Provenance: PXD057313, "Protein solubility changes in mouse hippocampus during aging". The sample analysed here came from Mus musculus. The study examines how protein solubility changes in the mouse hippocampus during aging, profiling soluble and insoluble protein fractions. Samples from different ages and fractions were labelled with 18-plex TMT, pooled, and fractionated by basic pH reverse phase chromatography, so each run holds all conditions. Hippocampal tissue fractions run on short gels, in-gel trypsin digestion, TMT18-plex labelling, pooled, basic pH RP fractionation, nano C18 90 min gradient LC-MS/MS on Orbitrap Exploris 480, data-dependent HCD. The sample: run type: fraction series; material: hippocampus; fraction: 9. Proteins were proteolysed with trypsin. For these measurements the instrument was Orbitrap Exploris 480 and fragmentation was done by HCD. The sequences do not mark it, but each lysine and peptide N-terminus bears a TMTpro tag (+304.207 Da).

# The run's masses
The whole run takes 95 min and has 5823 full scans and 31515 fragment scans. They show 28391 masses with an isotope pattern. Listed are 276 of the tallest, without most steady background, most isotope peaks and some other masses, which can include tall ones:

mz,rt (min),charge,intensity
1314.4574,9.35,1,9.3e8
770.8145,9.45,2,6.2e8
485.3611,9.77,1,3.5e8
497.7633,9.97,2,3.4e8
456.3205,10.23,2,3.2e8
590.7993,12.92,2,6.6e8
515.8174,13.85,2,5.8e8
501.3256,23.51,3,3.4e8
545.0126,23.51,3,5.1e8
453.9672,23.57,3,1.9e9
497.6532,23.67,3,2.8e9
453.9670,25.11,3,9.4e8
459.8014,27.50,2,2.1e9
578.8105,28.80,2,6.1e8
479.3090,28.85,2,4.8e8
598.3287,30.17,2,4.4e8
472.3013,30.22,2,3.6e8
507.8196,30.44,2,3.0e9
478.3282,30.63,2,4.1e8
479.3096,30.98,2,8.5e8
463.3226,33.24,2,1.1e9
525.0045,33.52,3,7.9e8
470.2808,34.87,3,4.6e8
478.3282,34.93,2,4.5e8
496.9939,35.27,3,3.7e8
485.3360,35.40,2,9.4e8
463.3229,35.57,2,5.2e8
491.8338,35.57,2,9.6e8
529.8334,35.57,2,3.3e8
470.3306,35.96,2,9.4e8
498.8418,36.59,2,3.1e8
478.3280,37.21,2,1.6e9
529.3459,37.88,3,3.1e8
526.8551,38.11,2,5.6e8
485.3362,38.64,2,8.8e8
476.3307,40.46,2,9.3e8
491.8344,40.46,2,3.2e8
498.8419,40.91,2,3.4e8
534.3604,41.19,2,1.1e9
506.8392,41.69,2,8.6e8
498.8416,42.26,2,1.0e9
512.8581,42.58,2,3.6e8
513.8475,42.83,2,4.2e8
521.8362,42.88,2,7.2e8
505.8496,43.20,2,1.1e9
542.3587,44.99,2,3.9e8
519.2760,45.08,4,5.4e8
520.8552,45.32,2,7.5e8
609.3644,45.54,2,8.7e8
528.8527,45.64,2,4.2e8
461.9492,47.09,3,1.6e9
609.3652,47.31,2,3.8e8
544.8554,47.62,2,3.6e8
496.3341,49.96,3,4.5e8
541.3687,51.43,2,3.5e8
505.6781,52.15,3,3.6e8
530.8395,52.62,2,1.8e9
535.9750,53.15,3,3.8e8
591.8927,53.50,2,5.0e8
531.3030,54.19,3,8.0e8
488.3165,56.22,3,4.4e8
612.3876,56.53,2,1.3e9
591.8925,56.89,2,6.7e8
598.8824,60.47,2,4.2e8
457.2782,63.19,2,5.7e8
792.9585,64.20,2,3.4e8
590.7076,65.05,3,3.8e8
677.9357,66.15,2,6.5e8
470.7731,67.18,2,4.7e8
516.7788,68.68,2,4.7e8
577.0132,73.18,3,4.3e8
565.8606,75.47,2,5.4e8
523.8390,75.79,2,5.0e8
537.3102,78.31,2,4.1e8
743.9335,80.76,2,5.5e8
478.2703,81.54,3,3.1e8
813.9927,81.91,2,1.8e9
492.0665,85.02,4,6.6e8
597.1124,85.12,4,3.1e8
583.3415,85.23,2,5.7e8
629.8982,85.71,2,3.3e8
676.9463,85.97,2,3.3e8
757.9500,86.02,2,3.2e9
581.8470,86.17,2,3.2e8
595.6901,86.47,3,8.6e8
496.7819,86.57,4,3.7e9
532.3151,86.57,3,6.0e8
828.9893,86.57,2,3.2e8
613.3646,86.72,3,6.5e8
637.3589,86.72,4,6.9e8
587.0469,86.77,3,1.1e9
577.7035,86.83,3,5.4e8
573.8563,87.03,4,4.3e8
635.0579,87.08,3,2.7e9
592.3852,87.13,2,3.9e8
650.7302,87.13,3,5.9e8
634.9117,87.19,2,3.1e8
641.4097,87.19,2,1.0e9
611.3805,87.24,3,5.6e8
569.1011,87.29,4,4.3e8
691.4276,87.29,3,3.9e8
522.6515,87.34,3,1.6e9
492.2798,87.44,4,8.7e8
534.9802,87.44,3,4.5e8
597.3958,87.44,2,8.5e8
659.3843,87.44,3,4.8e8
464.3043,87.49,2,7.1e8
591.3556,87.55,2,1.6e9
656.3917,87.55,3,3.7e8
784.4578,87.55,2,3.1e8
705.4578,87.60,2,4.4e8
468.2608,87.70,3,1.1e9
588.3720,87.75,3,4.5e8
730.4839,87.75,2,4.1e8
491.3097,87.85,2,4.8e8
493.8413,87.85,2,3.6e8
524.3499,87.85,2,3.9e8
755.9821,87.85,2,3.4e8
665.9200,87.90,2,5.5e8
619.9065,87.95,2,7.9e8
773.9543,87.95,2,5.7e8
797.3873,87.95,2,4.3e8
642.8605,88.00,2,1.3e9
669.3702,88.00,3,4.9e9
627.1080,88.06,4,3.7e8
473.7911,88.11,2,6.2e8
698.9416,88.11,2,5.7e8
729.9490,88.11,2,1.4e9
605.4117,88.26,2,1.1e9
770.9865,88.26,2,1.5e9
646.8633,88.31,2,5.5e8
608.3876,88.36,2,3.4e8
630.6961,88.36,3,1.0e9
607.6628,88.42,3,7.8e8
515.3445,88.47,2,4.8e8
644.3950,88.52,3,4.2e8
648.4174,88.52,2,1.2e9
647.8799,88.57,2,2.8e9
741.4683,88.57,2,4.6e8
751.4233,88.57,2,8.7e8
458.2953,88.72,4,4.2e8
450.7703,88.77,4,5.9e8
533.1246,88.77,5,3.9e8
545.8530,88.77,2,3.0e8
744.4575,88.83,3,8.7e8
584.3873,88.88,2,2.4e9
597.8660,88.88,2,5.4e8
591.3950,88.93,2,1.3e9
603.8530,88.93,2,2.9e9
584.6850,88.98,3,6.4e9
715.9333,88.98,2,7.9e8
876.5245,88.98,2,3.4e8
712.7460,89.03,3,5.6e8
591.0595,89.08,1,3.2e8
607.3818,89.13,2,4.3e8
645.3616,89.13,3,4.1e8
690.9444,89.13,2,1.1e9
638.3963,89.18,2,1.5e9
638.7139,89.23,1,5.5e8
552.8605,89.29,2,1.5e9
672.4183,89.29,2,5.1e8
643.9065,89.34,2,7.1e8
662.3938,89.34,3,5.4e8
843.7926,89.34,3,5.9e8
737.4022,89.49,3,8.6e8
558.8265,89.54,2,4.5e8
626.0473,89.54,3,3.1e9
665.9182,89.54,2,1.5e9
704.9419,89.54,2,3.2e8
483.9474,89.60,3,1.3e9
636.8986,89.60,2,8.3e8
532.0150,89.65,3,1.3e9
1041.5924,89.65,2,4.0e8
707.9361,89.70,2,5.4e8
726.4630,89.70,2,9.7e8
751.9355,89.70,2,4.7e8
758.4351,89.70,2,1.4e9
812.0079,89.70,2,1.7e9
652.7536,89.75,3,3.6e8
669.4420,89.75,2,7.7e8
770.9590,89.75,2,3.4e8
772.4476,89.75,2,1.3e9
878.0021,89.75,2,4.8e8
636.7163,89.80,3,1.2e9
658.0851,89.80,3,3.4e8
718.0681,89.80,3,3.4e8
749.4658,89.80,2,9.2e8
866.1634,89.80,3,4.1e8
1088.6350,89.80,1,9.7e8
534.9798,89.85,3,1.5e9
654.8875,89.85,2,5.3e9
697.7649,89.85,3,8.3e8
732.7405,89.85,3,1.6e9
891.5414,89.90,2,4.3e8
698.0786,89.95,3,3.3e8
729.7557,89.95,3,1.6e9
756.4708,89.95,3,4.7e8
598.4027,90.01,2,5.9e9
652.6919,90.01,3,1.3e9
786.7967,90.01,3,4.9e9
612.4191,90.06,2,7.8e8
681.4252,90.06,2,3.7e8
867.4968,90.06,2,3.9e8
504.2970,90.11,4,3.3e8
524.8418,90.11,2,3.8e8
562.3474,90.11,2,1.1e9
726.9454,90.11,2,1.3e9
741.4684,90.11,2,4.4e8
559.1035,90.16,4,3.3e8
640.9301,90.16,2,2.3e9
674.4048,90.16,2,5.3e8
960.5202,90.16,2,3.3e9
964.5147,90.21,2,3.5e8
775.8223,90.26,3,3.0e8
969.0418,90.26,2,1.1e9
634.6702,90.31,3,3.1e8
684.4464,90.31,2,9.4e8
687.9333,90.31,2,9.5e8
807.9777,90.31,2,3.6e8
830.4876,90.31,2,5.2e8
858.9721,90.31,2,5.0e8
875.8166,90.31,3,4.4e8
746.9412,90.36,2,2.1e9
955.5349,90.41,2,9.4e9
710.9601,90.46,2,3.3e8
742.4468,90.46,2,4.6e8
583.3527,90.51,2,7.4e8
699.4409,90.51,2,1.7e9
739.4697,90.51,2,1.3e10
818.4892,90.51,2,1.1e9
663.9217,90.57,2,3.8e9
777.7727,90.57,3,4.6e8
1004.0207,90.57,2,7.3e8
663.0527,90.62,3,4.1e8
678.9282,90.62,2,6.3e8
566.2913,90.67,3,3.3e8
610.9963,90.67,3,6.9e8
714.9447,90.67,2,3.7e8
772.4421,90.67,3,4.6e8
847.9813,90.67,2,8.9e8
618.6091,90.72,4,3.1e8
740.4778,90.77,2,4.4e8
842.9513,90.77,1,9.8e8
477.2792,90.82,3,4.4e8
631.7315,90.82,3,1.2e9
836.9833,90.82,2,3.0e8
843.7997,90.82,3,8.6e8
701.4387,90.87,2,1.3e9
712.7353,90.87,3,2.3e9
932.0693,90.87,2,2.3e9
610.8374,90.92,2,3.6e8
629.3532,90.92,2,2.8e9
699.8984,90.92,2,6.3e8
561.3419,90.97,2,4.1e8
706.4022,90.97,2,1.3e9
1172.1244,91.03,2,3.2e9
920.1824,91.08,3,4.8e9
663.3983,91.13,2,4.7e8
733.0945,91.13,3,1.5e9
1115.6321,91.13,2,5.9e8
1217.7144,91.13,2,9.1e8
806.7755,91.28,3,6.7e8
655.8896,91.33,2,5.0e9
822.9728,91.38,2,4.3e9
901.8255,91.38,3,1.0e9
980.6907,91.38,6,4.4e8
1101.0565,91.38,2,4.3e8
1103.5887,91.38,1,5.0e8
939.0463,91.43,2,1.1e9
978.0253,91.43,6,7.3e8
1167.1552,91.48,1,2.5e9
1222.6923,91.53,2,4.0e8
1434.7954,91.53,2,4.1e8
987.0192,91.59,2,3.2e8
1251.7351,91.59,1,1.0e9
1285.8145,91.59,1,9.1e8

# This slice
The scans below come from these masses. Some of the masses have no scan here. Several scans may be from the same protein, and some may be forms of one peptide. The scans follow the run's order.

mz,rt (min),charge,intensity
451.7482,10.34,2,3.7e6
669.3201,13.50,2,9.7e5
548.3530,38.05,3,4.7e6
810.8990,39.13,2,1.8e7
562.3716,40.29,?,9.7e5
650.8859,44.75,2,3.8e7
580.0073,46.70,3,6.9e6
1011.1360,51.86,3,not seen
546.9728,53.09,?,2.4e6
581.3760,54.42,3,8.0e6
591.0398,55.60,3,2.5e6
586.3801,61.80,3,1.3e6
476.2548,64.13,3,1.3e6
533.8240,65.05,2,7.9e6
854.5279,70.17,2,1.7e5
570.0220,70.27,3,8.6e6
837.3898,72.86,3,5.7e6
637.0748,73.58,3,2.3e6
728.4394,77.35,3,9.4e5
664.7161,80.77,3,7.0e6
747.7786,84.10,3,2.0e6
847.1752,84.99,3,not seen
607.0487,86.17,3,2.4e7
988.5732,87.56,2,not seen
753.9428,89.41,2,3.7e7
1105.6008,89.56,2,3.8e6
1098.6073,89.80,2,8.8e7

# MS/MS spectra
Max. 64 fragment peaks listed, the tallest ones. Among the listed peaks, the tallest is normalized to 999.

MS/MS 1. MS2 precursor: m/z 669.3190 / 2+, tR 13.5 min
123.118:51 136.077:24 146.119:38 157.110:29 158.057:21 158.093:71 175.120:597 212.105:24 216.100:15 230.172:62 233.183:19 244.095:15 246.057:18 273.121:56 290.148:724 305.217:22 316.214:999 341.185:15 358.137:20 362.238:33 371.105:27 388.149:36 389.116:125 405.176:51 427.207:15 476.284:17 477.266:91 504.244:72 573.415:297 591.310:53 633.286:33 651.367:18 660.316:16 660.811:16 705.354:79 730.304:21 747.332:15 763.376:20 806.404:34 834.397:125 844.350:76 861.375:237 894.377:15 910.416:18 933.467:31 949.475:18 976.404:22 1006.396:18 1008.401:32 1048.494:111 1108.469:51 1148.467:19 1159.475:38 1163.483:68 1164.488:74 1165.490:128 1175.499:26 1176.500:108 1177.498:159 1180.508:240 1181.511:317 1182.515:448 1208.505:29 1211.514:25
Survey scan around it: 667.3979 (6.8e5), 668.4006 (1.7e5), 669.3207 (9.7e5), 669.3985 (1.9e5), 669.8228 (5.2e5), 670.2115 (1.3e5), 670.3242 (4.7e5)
Assigned peaks:
175.120 → y1 +R
290.148 → y2 +D
405.176 → y3 +D
504.244 → y4 +V
633.286 → y5 +E
747.332 → y6 +N
861.375 → y7 +N
976.404 → y8 +D
362.238 → b1 +G
477.266 → b2 +D
591.310 → b3 +N
705.354 → b4 +N
834.397 → b5 +E
933.467 → b6 +V
1048.494 → b7 +D
157.110 → y1-H2O
158.093 → y1-NH3
273.121 → y2-NH3
388.149 → y3-NH3
730.304 → y6-NH3
844.350 → y7-NH3
806.404 → a5
660.316 → parent-H2O++
660.811 → parent-NH3++
216.100 → internal-NE-CO
244.095 → internal-NE
358.137 → internal-NNE
305.217 → cleaved tag
Potential peptides:
- GDNNEVDDR (confidence 0.99)
Source protein: Signal peptidase complex catalytic subunit SEC11C (Sec11c, Q9D8V7)

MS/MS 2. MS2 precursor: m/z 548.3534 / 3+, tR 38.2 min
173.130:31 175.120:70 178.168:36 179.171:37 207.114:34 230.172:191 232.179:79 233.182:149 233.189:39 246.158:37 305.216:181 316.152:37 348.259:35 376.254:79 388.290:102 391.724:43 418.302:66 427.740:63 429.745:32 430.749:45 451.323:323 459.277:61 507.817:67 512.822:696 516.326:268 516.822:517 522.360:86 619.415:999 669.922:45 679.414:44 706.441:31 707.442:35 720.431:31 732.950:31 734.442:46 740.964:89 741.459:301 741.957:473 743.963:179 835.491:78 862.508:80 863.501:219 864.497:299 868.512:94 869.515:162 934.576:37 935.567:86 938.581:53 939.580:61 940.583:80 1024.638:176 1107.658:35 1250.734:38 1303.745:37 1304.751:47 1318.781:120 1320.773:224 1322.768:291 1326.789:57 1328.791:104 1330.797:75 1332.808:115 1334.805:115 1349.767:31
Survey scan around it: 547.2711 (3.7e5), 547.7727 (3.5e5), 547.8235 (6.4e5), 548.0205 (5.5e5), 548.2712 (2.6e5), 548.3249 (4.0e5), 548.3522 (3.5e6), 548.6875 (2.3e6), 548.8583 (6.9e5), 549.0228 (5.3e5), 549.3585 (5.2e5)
Assigned peaks:
451.323 → y1 +K
522.360 → y2 +A
619.415 → y3 +P
734.442 → y4 +D
835.491 → y5 +T
376.254 → b1 +A
1024.638 → b4 +KTD
512.822 → b4++
348.259 → a1
305.216 → cleaved tag
Potential peptides:
- AKTDPAK (confidence 0.99)
Source protein: WD repeat-containing protein 20 (Wdr20, Q9D5R2)

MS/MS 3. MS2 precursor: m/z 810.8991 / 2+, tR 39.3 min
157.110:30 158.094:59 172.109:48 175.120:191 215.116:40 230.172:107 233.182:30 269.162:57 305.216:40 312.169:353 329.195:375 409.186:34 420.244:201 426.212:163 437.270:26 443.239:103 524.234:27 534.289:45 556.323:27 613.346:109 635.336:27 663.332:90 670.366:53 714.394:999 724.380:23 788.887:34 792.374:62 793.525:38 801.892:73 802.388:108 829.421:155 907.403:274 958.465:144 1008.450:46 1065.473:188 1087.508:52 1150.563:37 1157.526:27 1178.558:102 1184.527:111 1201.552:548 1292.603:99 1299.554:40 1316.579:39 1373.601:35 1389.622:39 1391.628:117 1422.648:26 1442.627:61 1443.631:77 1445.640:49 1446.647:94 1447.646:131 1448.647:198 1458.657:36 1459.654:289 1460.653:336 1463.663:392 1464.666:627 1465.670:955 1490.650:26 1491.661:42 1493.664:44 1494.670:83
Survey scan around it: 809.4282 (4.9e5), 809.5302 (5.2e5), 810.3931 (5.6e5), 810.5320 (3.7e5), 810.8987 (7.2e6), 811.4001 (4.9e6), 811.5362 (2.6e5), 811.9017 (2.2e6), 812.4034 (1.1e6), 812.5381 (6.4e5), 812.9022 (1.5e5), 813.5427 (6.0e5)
Assigned peaks:
175.120 → y1 +R
329.195 → y3 +PG
443.239 → y4 +N
556.323 → y5 +L
613.346 → y6 +G
714.394 → y7 +T
829.421 → y8 +D
958.465 → y9 +E
1087.508 → y10 +E
1201.552 → y11 +N
420.244 → b1 +D
534.289 → b2 +N
663.332 → b3 +E
792.374 → b4 +E
907.403 → b5 +D
1008.450 → b6 +T
1065.473 → b7 +G
1178.558 → b8 +L
1292.603 → b9 +N
157.110 → y1-H2O
158.094 → y1-NH3
215.116 → y2-NH3
312.169 → y3-NH3
426.212 → y4-NH3
1184.527 → y11-NH3
635.336 → a3
1150.563 → a8
801.892 → parent-H2O++
802.388 → parent-NH3++
305.216 → cleaved tag
Potential peptides:
- DNEEDTGLNPGR (confidence 0.99)
Source protein: Receptor-type tyrosine-protein phosphatase zeta (Ptprz1, B9EKR1)

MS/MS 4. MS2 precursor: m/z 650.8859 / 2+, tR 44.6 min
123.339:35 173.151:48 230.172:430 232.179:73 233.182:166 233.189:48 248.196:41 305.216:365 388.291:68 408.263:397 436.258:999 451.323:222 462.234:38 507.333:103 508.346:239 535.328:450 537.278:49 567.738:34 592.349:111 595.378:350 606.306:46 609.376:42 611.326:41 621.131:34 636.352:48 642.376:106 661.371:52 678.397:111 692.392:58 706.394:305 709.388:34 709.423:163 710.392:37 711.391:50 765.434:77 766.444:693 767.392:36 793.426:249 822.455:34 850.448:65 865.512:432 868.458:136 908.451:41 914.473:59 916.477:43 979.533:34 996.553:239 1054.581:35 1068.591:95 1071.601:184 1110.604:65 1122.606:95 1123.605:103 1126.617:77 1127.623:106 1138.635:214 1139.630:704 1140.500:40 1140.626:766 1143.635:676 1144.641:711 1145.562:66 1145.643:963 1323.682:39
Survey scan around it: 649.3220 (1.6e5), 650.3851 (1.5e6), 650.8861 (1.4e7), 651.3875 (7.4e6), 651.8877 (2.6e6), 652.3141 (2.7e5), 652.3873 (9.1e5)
Assigned peaks:
451.323 → y1 +K
508.346 → y2 +G
595.378 → y3 +S
709.423 → y4 +N
766.444 → y5 +G
865.512 → y6 +V
436.258 → b1 +M
535.328 → b2 +V
592.349 → b3 +G
706.394 → b4 +N
793.426 → b5 +S
850.448 → b6 +G
692.392 → y4-NH3
408.263 → a1
507.333 → a2
678.397 → a4
765.434 → a5
822.455 → a6
642.376 → parent-NH3++
305.216 → cleaved tag
Potential peptides:
- MVGNSGK (confidence 0.99)
Source protein: Protein-L-isoaspartate(D-aspartate) O-methyltransferase (Pcmt1, P23506)

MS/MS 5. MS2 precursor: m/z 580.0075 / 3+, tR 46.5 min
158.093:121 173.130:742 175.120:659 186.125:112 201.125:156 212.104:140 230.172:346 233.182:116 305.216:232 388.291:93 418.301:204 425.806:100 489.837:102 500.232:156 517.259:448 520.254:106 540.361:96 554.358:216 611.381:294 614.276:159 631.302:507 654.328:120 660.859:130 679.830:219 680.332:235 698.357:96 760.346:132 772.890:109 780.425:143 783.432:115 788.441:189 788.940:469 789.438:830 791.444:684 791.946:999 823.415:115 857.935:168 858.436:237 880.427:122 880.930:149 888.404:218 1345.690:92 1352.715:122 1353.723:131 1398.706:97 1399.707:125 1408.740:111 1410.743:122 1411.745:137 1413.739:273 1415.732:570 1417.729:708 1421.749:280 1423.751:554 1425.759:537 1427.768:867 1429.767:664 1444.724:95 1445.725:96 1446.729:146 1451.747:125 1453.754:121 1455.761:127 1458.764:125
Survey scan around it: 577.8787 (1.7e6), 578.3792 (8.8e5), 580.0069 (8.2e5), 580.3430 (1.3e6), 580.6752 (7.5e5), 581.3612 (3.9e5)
Assigned peaks:
175.120 → y1 +R
517.259 → y4 +PNM
631.302 → y5 +N
760.346 → y6 +E
888.404 → y7 +Q
660.859 → y8++ +K
418.301 → b1 +L
425.806 → b2++ +K
489.837 → b3++ +Q
554.358 → b4++ +E
611.381 → b5++ +N
158.093 → y1-NH3
500.232 → y4-NH3
614.276 → y5-NH3
305.216 → cleaved tag
Potential peptides:
- LKQENPNMR (confidence 0.99)
Source protein: Coiled-coil domain-containing protein 124 (Ccdc124, Q9D8X2)

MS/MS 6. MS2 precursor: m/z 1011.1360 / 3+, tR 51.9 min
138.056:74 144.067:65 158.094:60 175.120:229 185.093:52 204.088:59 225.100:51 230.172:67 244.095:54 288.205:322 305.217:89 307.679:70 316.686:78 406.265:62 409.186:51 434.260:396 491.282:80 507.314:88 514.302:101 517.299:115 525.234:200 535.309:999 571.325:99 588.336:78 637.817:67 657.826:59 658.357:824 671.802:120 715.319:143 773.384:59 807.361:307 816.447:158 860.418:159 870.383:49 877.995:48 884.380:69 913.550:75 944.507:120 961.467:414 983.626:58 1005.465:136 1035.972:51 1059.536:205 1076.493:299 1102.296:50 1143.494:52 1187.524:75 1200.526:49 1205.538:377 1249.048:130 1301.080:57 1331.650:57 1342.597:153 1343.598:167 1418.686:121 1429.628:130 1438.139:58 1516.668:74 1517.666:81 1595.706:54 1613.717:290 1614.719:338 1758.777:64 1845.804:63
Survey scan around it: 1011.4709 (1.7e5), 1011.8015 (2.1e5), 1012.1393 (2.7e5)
Assigned peaks:
175.120 → y1 +R
288.205 → y2 +L
514.302 → y4 +PE
571.325 → y5 +G
658.357 → y6 +S
773.384 → y7 +D
860.418 → y8 +S
961.467 → y9 +T
1076.493 → y10 +D
1205.538 → y11 +E
1342.597 → y12 +H
671.802 → y12++
1429.628 → y13 +S
715.319 → y13++
1516.668 → y14 +S
1613.717 → y15 +P
807.361 → y15++
1200.526 → y23++
1249.048 → y24++ +P
434.260 → b1 +E
535.309 → b2 +T
816.447 → b5 +PPS
944.507 → b6 +Q
1059.536 → b7 +D
1331.650 → b10 +QSG
1418.686 → b11 +S
1035.972 → b17++
1187.524 → b20++ +TSD
158.094 → y1-NH3
1595.706 → y15-H2O
870.383 → y17-H2O++
517.299 → b2-H2O
406.265 → a1
507.314 → a2
1005.465 → parent-NH3+++
185.093 → internal-PS
225.100 → internal-SH
244.095 → internal-QD
409.186 → internal-PSSH
525.234 → internal-PPSQD
305.217 → cleaved tag
1343.598 → y12 isotope
1517.666 → y14 isotope
1614.719 → y15 isotope
Potential peptides:
- ETPPSQDQSGSPSSHEDTSDSGPELR (confidence 0.99)
Source protein: Signal-induced proliferation-associated protein 1 (Sipa1, P46062)

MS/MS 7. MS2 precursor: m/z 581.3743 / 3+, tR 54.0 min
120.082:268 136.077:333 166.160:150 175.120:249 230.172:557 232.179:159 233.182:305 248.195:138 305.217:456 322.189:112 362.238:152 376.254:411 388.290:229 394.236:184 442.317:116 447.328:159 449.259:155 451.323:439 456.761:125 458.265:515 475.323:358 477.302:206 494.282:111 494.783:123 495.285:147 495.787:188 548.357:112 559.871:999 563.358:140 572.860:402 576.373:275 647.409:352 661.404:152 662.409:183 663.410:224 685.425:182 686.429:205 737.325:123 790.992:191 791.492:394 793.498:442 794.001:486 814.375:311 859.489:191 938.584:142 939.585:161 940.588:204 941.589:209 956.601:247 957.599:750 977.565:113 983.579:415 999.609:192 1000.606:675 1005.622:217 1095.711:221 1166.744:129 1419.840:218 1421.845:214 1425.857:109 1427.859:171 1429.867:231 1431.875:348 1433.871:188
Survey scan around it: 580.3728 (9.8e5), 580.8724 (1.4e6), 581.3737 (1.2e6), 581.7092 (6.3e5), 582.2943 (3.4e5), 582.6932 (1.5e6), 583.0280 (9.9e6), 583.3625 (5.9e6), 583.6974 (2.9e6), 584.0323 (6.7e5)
Assigned peaks:
451.323 → y1 +K
442.317 → y2++ +K
1095.711 → y4 +PD
548.357 → y4++
1166.744 → y5 +A
376.254 → b1 +A
477.302 → b2 +T
576.373 → b3 +V
647.409 → b4 +A
859.489 → b6 +PD
305.217 → cleaved tag
Potential peptides:
- ATVAPDKK (confidence 0.90)
Source protein: Bifunctional glutamate/proline--tRNA ligase (Eprs1, Q8CGC7)

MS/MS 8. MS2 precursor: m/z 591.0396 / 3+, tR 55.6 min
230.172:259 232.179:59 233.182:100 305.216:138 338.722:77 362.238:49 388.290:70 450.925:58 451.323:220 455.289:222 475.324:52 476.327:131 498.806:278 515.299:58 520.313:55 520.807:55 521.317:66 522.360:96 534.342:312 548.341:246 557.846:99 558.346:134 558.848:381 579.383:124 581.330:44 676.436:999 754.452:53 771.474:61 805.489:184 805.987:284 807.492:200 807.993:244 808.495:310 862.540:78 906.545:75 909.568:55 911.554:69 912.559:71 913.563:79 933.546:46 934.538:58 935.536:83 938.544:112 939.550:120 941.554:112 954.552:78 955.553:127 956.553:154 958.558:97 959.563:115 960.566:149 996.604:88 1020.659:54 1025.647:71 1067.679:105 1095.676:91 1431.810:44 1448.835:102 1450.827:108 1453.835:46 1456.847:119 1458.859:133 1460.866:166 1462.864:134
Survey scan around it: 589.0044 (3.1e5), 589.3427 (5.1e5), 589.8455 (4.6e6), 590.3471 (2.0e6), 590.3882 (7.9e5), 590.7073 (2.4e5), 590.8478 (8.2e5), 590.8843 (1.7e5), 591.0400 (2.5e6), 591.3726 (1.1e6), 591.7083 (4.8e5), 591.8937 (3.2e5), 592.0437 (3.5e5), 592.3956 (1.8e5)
Assigned peaks:
451.323 → y1 +K
522.360 → y2 +A
579.383 → y3 +G
676.436 → y4 +P
338.722 → y4++
862.540 → y6 +SV
362.238 → b1 +G
909.568 → b3 +KD
455.289 → b3++
996.604 → b4 +S
498.806 → b4++
1095.676 → b5 +V
548.341 → b5++
959.563 → y7-H2O
1067.679 → a5
305.216 → cleaved tag
Potential peptides:
- GKDSVPGAK (confidence 0.99)
Source protein: WD repeat-containing protein 91 (Wdr91, Q7TMQ7)

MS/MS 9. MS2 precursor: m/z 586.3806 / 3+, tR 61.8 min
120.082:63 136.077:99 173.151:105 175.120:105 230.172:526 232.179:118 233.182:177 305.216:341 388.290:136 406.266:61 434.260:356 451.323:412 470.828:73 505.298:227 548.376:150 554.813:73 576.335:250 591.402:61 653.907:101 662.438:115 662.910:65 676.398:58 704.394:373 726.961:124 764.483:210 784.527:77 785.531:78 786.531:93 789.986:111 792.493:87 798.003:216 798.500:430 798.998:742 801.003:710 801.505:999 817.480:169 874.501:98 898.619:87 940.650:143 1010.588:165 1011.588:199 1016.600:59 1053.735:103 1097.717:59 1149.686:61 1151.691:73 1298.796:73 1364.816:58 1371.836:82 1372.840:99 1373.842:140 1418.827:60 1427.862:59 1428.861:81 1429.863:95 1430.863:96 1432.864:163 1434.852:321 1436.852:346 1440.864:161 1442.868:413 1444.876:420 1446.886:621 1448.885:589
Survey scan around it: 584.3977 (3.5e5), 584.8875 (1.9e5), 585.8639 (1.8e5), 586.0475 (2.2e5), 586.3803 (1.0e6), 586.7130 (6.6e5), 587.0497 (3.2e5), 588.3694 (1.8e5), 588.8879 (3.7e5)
Assigned peaks:
451.323 → y1 +K
940.650 → y3 +GK
470.828 → y3++
1053.735 → y4 +L
591.402 → y5++ +Q
662.438 → y7++ +AA
434.260 → b1 +E
505.298 → b2 +A
576.335 → b3 +A
704.394 → b4 +Q
817.480 → b5 +L
874.501 → b6 +G
653.907 → b7++ +K
406.266 → a1
676.398 → a4
305.216 → cleaved tag
Potential peptides:
- EAAQLGKK (confidence 0.99)
Source protein: Thioredoxin reductase 2, mitochondrial (Txnrd2, Q9JLT4)

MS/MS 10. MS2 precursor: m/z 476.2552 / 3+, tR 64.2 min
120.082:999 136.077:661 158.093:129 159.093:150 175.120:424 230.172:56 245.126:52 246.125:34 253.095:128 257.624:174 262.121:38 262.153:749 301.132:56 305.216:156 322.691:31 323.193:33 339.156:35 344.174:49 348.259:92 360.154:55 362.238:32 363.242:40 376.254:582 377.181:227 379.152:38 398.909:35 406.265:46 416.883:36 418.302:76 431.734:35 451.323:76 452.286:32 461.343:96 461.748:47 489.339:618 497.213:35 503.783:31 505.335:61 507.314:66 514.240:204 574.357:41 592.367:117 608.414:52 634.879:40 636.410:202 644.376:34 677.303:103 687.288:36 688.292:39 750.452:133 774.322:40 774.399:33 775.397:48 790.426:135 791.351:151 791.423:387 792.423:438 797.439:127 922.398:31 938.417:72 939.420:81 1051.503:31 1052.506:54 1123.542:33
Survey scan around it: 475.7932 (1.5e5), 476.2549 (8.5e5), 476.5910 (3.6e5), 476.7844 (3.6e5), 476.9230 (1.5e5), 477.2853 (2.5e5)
Assigned peaks:
175.120 → y1 +R
262.153 → y2 +S
377.181 → y3 +D
514.240 → y4 +H
257.624 → y4++
677.303 → y5 +Y
339.156 → y5++
791.351 → y6 +N
938.417 → y7 +F
1051.503 → y8 +L
376.254 → b1 +A
489.339 → b2 +L
636.410 → b3 +F
750.452 → b4 +N
158.093 → y1-NH3
245.126 → y2-NH3
360.154 → y3-NH3
497.213 → y4-NH3
774.322 → y6-NH3
348.259 → a1
461.343 → a2
608.414 → a3
253.095 → internal-HD
262.121 → internal-FN
301.132 → internal-YH
120.082 → imm(F)
136.077 → imm(Y)
305.216 → cleaved tag
939.420 → y7 isotope
Potential peptides:
- ALFNYHDSR (confidence 0.99)
Source protein: Septin-10 (Septin10, Q8C650)

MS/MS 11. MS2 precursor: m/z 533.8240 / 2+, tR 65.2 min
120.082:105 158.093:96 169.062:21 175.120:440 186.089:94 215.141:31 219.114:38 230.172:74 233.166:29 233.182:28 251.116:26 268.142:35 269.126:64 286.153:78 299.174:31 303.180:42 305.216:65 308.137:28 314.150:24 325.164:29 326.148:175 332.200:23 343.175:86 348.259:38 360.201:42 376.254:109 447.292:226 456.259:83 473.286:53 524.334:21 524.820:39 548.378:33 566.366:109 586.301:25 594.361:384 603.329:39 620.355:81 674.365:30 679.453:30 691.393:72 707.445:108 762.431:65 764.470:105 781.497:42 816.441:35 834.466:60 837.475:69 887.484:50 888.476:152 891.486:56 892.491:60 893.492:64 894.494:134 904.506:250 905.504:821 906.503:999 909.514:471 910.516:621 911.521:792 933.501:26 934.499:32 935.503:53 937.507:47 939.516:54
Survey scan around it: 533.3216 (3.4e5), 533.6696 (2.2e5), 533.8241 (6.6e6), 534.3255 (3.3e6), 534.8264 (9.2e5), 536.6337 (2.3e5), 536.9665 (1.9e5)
Assigned peaks:
175.120 → y1 +R
303.180 → y2 +Q
360.201 → y3 +G
473.286 → y4 +L
620.355 → y5 +F
691.393 → y6 +A
376.254 → b1 +A
447.292 → b2 +A
594.361 → b3 +F
707.445 → b4 +L
764.470 → b5 +G
158.093 → y1-NH3
286.153 → y2-NH3
343.175 → y3-NH3
456.259 → y4-NH3
603.329 → y5-NH3
674.365 → y6-NH3
348.259 → a1
566.366 → a3
679.453 → a4
524.820 → parent-H2O++
299.174 → internal-LGQ
332.200 → internal-AFL
120.082 → imm(F)
305.216 → cleaved tag
Potential peptides:
- AAFLGQR (confidence 0.99)
Source protein: Myotubularin-related protein 5 (Sbf1, Q6ZPE2)

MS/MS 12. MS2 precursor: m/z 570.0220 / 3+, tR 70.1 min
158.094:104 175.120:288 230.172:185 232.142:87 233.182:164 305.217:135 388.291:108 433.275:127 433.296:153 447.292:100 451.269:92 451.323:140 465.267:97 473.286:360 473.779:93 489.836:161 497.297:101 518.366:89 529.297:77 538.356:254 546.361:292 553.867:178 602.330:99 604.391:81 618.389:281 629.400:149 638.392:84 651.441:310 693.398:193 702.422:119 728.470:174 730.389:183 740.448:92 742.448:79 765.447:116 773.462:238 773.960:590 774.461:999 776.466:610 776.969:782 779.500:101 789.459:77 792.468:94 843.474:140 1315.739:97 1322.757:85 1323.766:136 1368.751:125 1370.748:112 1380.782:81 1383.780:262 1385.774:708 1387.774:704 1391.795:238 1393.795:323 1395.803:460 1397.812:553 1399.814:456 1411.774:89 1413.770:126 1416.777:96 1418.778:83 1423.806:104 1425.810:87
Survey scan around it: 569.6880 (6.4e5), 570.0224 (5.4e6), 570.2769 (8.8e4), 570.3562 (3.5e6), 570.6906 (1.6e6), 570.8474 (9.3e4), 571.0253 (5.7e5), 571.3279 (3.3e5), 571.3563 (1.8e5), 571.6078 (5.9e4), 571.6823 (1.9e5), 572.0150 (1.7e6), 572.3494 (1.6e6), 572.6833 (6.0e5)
Assigned peaks:
175.120 → y1 +R
232.142 → y2 +G
473.286 → y4 +LQ
602.330 → y5 +E
730.389 → y6 +Q
843.474 → y7 +L
638.392 → y8++ +K
433.275 → b1 +Q
433.296 → b2++ +K
489.836 → b3++ +L
553.867 → b4++ +Q
618.389 → b5++ +E
158.094 → y1-NH3
305.217 → cleaved tag
Potential peptides:
- QKLQELQGR (confidence 0.99)
Source protein: Apolipoprotein A-I (Apoa1, Q00623)

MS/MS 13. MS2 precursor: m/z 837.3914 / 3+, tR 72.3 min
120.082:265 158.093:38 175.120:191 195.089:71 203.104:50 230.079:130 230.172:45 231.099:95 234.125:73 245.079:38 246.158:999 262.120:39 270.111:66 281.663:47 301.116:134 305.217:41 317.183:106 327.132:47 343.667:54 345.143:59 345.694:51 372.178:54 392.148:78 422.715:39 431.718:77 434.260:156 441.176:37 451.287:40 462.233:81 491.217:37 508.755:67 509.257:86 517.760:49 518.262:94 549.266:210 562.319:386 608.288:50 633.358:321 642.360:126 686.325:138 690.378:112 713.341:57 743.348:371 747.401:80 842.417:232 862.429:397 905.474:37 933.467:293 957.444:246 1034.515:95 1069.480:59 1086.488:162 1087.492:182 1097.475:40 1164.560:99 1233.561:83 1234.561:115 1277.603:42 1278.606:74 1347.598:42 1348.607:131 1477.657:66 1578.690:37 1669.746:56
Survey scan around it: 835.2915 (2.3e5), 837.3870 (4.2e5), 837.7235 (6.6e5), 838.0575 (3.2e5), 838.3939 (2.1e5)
Assigned peaks:
175.120 → y1 +R
246.158 → y2 +A
462.233 → y4 +TD
549.266 → y5 +S
686.325 → y6 +H
343.667 → y6++
743.348 → y7 +G
372.178 → y7++
842.417 → y8 +V
957.444 → y9 +D
1086.488 → y10 +E
1233.561 → y11 +F
1347.598 → y12 +N
434.260 → b1 +E
562.319 → b2 +Q
633.358 → b3 +A
690.378 → b4 +G
747.401 → b5 +G
862.429 → b6 +D
933.467 → b7 +A
1034.515 → b8 +T
1277.603 → b10 +EN
158.093 → y1-NH3
905.474 → a7
195.089 → internal-GH
203.104 → internal-TE-CO
230.079 → internal-GGD
231.099 → internal-TE
234.125 → internal-NF-CO
245.079 → internal-ED
262.120 → internal-NF
301.116 → internal-AGGD
327.132 → internal-TEN-H2O
345.143 → internal-TEN
392.148 → internal-FED
441.176 → internal-HSTD
491.217 → internal-FEDV
120.082 → imm(F)
305.217 → cleaved tag
1087.492 → y10 isotope
1234.561 → y11 isotope
Potential peptides:
- EQAGGDATENFEDVGHSTDAR (confidence 0.99)
Source protein: Cytochrome b5 (Cyb5a, P56395)

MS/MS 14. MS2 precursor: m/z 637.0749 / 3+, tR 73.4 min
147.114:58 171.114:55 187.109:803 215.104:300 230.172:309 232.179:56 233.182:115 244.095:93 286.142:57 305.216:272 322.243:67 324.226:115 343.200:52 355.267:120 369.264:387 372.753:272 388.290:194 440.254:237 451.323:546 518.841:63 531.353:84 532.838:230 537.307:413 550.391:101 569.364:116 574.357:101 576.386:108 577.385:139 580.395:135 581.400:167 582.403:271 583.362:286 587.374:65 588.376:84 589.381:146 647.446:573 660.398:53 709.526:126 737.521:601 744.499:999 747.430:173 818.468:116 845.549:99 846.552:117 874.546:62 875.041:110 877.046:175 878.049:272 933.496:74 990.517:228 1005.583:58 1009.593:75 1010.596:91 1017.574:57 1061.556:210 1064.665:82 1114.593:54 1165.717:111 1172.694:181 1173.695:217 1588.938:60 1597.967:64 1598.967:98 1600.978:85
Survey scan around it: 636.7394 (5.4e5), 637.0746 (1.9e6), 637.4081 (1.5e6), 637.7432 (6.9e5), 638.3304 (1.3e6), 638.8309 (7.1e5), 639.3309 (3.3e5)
Assigned peaks:
451.323 → y1 +K
550.391 → y2 +V
647.446 → y3 +P
324.226 → y3++
744.499 → y4 +P
372.753 → y4++
845.549 → y5 +T
1172.694 → y8 +PTE
737.521 → b1 +K
369.264 → b1++
1064.665 → b4 +PTE
532.838 → b4++
1165.717 → b5 +T
583.362 → b5++
574.357 → b5-H2O++
709.526 → a1
305.216 → cleaved tag
1173.695 → y8 isotope
Potential peptides:
- KPTETPPVK (confidence 0.99)
Source protein: Transforming acidic coiled-coil-containing protein 2 (Tacc2, Q9JJG0)

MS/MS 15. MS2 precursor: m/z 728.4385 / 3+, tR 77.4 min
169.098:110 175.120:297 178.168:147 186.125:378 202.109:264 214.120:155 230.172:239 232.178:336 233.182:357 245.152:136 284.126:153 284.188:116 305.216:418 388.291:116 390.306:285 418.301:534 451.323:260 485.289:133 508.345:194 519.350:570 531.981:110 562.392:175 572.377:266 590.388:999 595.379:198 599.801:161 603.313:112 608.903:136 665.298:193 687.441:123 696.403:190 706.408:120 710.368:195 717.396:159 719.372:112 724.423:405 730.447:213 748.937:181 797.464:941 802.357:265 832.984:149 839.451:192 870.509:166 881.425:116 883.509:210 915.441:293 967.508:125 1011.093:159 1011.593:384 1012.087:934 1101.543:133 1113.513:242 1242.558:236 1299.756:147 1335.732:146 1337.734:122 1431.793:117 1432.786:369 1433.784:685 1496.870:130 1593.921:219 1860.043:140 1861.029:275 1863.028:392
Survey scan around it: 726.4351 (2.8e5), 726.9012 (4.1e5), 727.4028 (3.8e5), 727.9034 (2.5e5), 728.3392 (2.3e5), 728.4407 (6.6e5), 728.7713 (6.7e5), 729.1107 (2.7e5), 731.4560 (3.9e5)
Assigned peaks:
451.323 → y1 +K
508.345 → y2 +G
595.379 → y3 +S
724.423 → y4 +E
839.451 → y5 +D
967.508 → y6 +Q
1496.870 → y8 +PK
748.937 → y8++
1593.921 → y9 +P
797.464 → y9++
531.981 → y9+++
832.984 → y10++ +A
883.509 → y11++ +T
418.301 → b1 +L
519.350 → b2 +T
590.388 → b3 +A
687.441 → b4 +P
608.903 → b6++ +PK
730.447 → b8++ +QD
706.408 → y4-H2O
572.377 → b3-H2O
390.306 → a1
562.392 → a3
169.098 → internal-AP
870.509 → internal-PPKQD
305.216 → cleaved tag
Potential peptides:
- LTAPPKQDESGK (confidence 0.99)
Source protein: Transcription factor HIVEP2 (Hivep2, Q3UHF7)

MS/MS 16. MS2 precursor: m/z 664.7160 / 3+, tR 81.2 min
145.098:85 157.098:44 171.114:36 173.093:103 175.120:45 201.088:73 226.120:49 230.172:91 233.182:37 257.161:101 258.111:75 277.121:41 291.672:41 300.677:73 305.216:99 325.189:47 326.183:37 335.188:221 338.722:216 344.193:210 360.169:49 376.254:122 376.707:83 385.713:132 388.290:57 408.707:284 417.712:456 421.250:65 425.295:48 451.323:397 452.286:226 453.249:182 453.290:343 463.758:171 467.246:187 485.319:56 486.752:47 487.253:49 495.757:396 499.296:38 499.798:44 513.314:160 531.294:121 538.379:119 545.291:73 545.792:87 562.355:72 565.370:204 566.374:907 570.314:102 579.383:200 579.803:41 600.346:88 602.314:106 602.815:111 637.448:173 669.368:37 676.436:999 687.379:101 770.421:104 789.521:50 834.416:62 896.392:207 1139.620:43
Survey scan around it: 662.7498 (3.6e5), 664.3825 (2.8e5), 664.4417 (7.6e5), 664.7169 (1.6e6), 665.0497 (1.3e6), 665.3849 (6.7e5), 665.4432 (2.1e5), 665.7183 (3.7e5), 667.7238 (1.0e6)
Assigned peaks:
451.323 → y1 +K
579.383 → y2 +Q
676.436 → y3 +P
338.722 → y3++
789.521 → y4 +L
452.286 → y5++ +N
376.254 → b1 +A
513.314 → b2 +H
257.161 → b2++
600.346 → b3 +S
300.677 → b3++
687.379 → b4 +S
344.193 → b4++
834.416 → b5 +M[Oxidation]
417.712 → b5++
467.246 → b6++ +V
495.757 → b7++ +G
545.291 → b8++ +V
602.314 → b9++ +N
562.355 → y2-NH3
291.672 → b3-H2O++
669.368 → b4-H2O
335.188 → b4-H2O++
770.421 → b5-CH4SO
408.707 → b5-H2O++
486.752 → b7-H2O++
1139.620 → b9-CH4SO
485.319 → a2
157.098 → internal-VG
226.120 → internal-PQ
325.189 → internal-NLP
453.249 → internal-NLPQ
305.216 → cleaved tag
487.253 → b7-H2O++ isotope
545.792 → b8++ isotope
602.815 → b9++ isotope
Potential peptides:
- AHSSM[Oxidation]VGVNLPQK (confidence 0.99)
Source protein: Phosphoglycerate kinase 1 (Pgk1, P09411)

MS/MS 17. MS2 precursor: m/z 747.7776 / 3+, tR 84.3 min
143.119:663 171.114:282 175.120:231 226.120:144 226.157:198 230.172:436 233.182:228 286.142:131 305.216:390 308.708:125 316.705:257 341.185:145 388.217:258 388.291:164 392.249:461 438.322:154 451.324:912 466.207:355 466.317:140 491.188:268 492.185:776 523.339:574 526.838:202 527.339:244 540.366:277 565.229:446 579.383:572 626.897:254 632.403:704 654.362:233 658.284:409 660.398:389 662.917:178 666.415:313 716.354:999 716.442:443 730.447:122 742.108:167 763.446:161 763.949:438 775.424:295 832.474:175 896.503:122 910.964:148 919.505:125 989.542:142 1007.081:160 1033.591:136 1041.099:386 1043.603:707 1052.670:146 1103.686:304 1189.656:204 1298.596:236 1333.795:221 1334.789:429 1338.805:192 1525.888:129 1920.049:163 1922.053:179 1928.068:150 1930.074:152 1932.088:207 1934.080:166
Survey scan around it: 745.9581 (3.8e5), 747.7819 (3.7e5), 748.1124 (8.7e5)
Assigned peaks:
451.324 → y1 +K
579.383 → y2 +Q
716.442 → y3 +H
989.542 → y6 +ASD
1189.656 → y8 +SL
392.249 → b1 +S
1052.670 → b4 +KLD
526.838 → b4++
626.897 → b6++ +SL
1525.888 → b9 +ASD
763.446 → b9++
742.108 → parent-NH3+++
305.216 → cleaved tag
527.339 → b4++ isotope
Potential peptides:
- SKLDSLASDHQK (confidence 0.99)
Source protein: CAP-Gly domain-containing linker protein 2 (Clip2, Q9Z0H8)

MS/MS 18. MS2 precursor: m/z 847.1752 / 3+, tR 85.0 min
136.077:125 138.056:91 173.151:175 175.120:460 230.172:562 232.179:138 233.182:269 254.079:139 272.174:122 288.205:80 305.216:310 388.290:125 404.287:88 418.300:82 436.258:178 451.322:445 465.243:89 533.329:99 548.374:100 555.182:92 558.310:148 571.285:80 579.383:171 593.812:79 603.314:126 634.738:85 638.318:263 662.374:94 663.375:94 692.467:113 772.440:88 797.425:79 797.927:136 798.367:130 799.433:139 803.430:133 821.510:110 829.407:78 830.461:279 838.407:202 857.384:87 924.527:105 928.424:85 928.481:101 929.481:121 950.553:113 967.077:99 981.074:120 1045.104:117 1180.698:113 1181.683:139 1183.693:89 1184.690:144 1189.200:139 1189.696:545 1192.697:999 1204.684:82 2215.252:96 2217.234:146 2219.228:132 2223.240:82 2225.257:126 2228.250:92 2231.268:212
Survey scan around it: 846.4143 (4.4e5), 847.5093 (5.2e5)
Assigned peaks:
451.322 → y1 +K
579.383 → y2 +Q
692.467 → y3 +L
821.510 → y4 +E
950.553 → y5 +E
634.738 → y8+++ +SKK
436.258 → b1 +M
638.318 → b3 +SD
924.527 → b8++
981.074 → b9++ +L
1045.104 → b10++ +Q
305.216 → cleaved tag
Potential peptides:
- MSDSKKEELQK (confidence 0.99)
Source protein: Endoplasmic reticulum resident protein 29 (Erp29, P57759)

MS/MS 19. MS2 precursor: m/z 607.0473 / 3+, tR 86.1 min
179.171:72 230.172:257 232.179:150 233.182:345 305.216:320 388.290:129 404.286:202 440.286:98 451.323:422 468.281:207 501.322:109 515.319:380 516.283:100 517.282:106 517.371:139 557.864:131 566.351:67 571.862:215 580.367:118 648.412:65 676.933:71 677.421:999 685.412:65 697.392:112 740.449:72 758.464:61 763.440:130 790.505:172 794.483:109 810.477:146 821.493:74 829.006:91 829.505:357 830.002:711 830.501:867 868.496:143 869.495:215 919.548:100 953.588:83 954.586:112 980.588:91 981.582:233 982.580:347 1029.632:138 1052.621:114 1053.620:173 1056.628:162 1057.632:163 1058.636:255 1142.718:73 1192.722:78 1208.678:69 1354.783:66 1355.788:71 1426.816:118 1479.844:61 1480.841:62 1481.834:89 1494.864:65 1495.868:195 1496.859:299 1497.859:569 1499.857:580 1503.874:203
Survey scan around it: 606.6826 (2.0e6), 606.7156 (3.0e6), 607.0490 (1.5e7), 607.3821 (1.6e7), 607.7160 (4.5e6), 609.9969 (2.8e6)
Assigned peaks:
451.323 → y1 +K
580.367 → y2 +E
677.421 → y3 +P
790.505 → y4 +L
919.548 → y5 +E
468.281 → b1 +Y
1029.632 → b3 +KE
515.319 → b3++
1142.718 → b4 +L
571.862 → b4++
440.286 → a1
305.216 → cleaved tag
Potential peptides:
- YKELPEK (confidence 0.99)
Source protein: Nucleolar transcription factor 1 (Ubtf, P25976)

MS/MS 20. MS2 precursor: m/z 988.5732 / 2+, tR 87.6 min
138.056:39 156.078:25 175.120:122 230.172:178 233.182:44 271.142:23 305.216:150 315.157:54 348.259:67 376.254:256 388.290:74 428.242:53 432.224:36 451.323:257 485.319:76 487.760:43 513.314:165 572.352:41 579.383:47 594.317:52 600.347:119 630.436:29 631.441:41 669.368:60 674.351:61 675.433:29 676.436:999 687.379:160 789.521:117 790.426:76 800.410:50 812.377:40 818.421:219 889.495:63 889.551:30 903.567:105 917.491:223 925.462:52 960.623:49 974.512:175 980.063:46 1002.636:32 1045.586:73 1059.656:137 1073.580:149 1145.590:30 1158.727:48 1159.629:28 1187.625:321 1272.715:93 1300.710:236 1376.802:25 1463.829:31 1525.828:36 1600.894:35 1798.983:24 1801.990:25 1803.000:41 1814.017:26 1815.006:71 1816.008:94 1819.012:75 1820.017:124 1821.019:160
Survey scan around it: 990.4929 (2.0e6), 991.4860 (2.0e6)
Against scan 16, this peptide measures about 15.99 Da lighter. The peaks in common include scan 16's b1, b2, b3, b4, y1, y2, y3 and y4. Moved by the same mass, divided by the ion's charge: scan 16's b5 to 818.421, b7++ to 487.760, b9++ to 594.317.
Assigned peaks:
451.323 → y1 +K
579.383 → y2 +Q
676.436 → y3 +P
789.521 → y4 +L
903.567 → y5 +N
1002.636 → y6 +V
1059.656 → y7 +G
1158.727 → y8 +V
1376.802 → y10 +SM
1463.829 → y11 +S
1600.894 → y12 +H
376.254 → b1 +A
513.314 → b2 +H
600.347 → b3 +S
687.379 → b4 +S
818.421 → b5 +M
917.491 → b6 +V
974.512 → b7 +G
487.760 → b7++
1073.580 → b8 +V
1187.625 → b9 +N
594.317 → b9++
1300.710 → b10 +L
1525.828 → b12 +PQ
669.368 → b4-H2O
800.410 → b5-H2O
348.259 → a1
485.319 → a2
572.352 → a3
790.426 → a5
889.495 → a6
1045.586 → a8
1159.629 → a9
1272.715 → a10
980.063 → parent-NH3++
271.142 → internal-GVN
305.216 → cleaved tag
Potential peptides:
- AHSSMVGVNLPQK (confidence 0.99)
Source protein: Phosphoglycerate kinase 1 (Pgk1, P09411)

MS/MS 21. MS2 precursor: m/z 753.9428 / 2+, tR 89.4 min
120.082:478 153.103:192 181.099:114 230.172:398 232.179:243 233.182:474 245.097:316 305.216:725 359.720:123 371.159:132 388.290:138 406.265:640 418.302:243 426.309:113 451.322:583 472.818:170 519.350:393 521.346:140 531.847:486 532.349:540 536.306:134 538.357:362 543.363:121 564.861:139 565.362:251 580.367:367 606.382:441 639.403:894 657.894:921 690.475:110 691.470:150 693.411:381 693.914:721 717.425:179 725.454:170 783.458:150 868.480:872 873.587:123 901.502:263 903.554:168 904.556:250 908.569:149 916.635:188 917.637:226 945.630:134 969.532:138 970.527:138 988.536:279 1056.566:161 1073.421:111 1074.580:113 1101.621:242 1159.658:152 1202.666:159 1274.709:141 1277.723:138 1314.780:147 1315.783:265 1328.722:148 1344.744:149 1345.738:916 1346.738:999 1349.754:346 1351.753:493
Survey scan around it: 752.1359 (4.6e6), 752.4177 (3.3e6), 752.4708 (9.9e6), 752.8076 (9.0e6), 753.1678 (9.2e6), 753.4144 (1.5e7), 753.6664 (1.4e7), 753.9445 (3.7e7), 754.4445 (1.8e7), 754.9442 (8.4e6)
Assigned peaks:
451.322 → y1 +K
538.357 → y2 +S
639.403 → y3 +T
901.502 → y5 +FD
988.536 → y6 +S
1101.621 → y7 +L
406.265 → b1 +T
519.350 → b2 +L
606.382 → b3 +S
868.480 → b5 +FD
969.532 → b6 +T
1056.566 → b7 +S
970.527 → y6-H2O
120.082 → imm(F)
305.216 → cleaved tag
Potential peptides:
- TLSFDTSK (confidence 0.99)
Source protein: Rab11 family-interacting protein 2 (Rab11fip2, G3XA57)

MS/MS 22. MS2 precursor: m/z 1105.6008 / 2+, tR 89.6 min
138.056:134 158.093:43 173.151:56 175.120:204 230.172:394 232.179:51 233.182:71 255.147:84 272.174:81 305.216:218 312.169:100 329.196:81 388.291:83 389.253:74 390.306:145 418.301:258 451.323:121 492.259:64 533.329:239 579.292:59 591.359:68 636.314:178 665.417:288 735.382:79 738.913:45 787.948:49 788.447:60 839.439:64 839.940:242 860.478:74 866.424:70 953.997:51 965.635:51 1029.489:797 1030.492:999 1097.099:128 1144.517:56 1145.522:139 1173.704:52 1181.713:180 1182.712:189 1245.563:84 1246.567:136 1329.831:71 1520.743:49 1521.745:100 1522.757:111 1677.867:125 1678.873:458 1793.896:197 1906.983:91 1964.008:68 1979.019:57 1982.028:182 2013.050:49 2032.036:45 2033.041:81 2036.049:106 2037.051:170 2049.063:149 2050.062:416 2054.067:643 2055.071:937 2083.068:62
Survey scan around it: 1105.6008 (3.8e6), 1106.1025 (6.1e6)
Assigned peaks:
175.120 → y1 +R
272.174 → y2 +P
329.196 → y3 +G
492.259 → y4 +Y
579.292 → y5 +S
636.314 → y6 +G
735.382 → y7 +V
866.424 → y8 +M
1029.489 → y9 +Y
1144.517 → y10 +D
1245.563 → y11 +T
1677.867 → y12 +K
839.439 → y12++
418.301 → b1 +I
533.329 → b2 +D
965.635 → b3 +K
1181.713 → b5 +TD
787.948 → b8++ +YMV
158.093 → y1-NH3
255.147 → y2-NH3
312.169 → y3-NH3
390.306 → a1
305.216 → cleaved tag
788.447 → b8++ isotope
1030.492 → y9 isotope
1182.712 → b5 isotope
Potential peptides:
- IDKTDYMVGSYGPR (confidence 0.99)
Source protein: Rho GDP-dissociation inhibitor 1 (Arhgdia, Q99PT1)

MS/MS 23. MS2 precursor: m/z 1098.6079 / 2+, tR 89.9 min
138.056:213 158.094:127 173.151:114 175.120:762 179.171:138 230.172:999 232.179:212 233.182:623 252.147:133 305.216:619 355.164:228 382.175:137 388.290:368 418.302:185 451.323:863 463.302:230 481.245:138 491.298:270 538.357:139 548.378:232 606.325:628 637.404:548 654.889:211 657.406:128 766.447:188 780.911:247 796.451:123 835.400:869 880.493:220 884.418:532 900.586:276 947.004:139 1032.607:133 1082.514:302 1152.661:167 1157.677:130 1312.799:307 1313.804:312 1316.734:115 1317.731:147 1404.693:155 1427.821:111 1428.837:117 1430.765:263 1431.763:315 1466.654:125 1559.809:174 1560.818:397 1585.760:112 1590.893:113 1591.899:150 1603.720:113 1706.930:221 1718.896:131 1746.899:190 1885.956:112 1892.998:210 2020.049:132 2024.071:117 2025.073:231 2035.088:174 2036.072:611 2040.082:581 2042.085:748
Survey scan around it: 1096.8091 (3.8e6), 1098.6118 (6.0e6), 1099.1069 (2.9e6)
Assigned peaks:
451.323 → y1 +K
637.404 → y2 +W
766.447 → y3 +E
880.493 → y4 +N
1312.799 → y5 +K
1427.821 → y6 +D
1590.893 → y7 +Y
491.298 → b1 +W
606.325 → b2 +D
884.418 → b4 +YD
1316.734 → b5 +K
1430.765 → b6 +N
1559.809 → b7 +E
463.302 → a1
305.216 → cleaved tag
1313.804 → y5 isotope
1317.731 → b5 isotope
1431.763 → b6 isotope
1591.899 → y7 isotope
Potential peptides:
- WDYDKNEWK (confidence 0.99)
Source protein: Cytochrome c oxidase subunit 4 isoform 1, mitochondrial (Cox4i1, P19783)

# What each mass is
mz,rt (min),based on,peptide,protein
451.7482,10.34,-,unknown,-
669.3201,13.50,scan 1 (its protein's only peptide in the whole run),GDNNEVDDR,Sec11c (rests on one peptide)
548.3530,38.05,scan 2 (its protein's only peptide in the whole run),AKTDPAK,Wdr20 (rests on one peptide)
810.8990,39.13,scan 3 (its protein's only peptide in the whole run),DNEEDTGLNPGR,Ptprz1 (rests on one peptide)
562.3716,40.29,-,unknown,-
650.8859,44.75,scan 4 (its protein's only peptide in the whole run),MVGNSGK,Pcmt1 (rests on one peptide)
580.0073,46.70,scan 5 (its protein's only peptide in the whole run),LKQENPNMR,Ccdc124 (rests on one peptide)
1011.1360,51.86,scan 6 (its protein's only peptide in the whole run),ETPPSQDQSGSPSSHEDTSDSGPELR,Sipa1 (rests on one peptide)
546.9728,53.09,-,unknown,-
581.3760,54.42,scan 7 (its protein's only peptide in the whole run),ATVAPDKK,Eprs1 (rests on one peptide)
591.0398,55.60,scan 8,GKDSVPGAK,Wdr91
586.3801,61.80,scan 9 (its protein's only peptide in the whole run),EAAQLGKK,Txnrd2 (rests on one peptide)
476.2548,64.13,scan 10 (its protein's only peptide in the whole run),ALFNYHDSR,Septin10 (rests on one peptide)
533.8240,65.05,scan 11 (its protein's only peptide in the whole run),AAFLGQR,Sbf1 (rests on one peptide)
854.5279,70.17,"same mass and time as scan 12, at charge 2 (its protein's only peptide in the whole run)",QKLQELQGR,Apoa1 (rests on one peptide)
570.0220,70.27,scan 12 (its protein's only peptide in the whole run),QKLQELQGR,Apoa1 (rests on one peptide)
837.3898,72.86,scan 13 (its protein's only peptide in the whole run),EQAGGDATENFEDVGHSTDAR,Cyb5a (rests on one peptide)
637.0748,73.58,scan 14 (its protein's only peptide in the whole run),KPTETPPVK,Tacc2 (rests on one peptide)
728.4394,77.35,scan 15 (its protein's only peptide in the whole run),LTAPPKQDESGK,Hivep2 (rests on one peptide)
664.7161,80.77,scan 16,AHSSM[Oxidation]VGVNLPQK,Pgk1
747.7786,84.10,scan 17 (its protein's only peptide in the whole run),SKLDSLASDHQK,Clip2 (rests on one peptide)
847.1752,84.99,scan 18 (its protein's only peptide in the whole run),MSDSKKEELQK,Erp29 (rests on one peptide)
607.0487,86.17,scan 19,YKELPEK,Ubtf
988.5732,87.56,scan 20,AHSSMVGVNLPQK,Pgk1
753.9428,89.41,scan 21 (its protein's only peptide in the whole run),TLSFDTSK,Rab11fip2 (rests on one peptide)
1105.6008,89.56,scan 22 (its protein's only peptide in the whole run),IDKTDYMVGSYGPR,Arhgdia (rests on one peptide)
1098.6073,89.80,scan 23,WDYDKNEWK,Cox4i1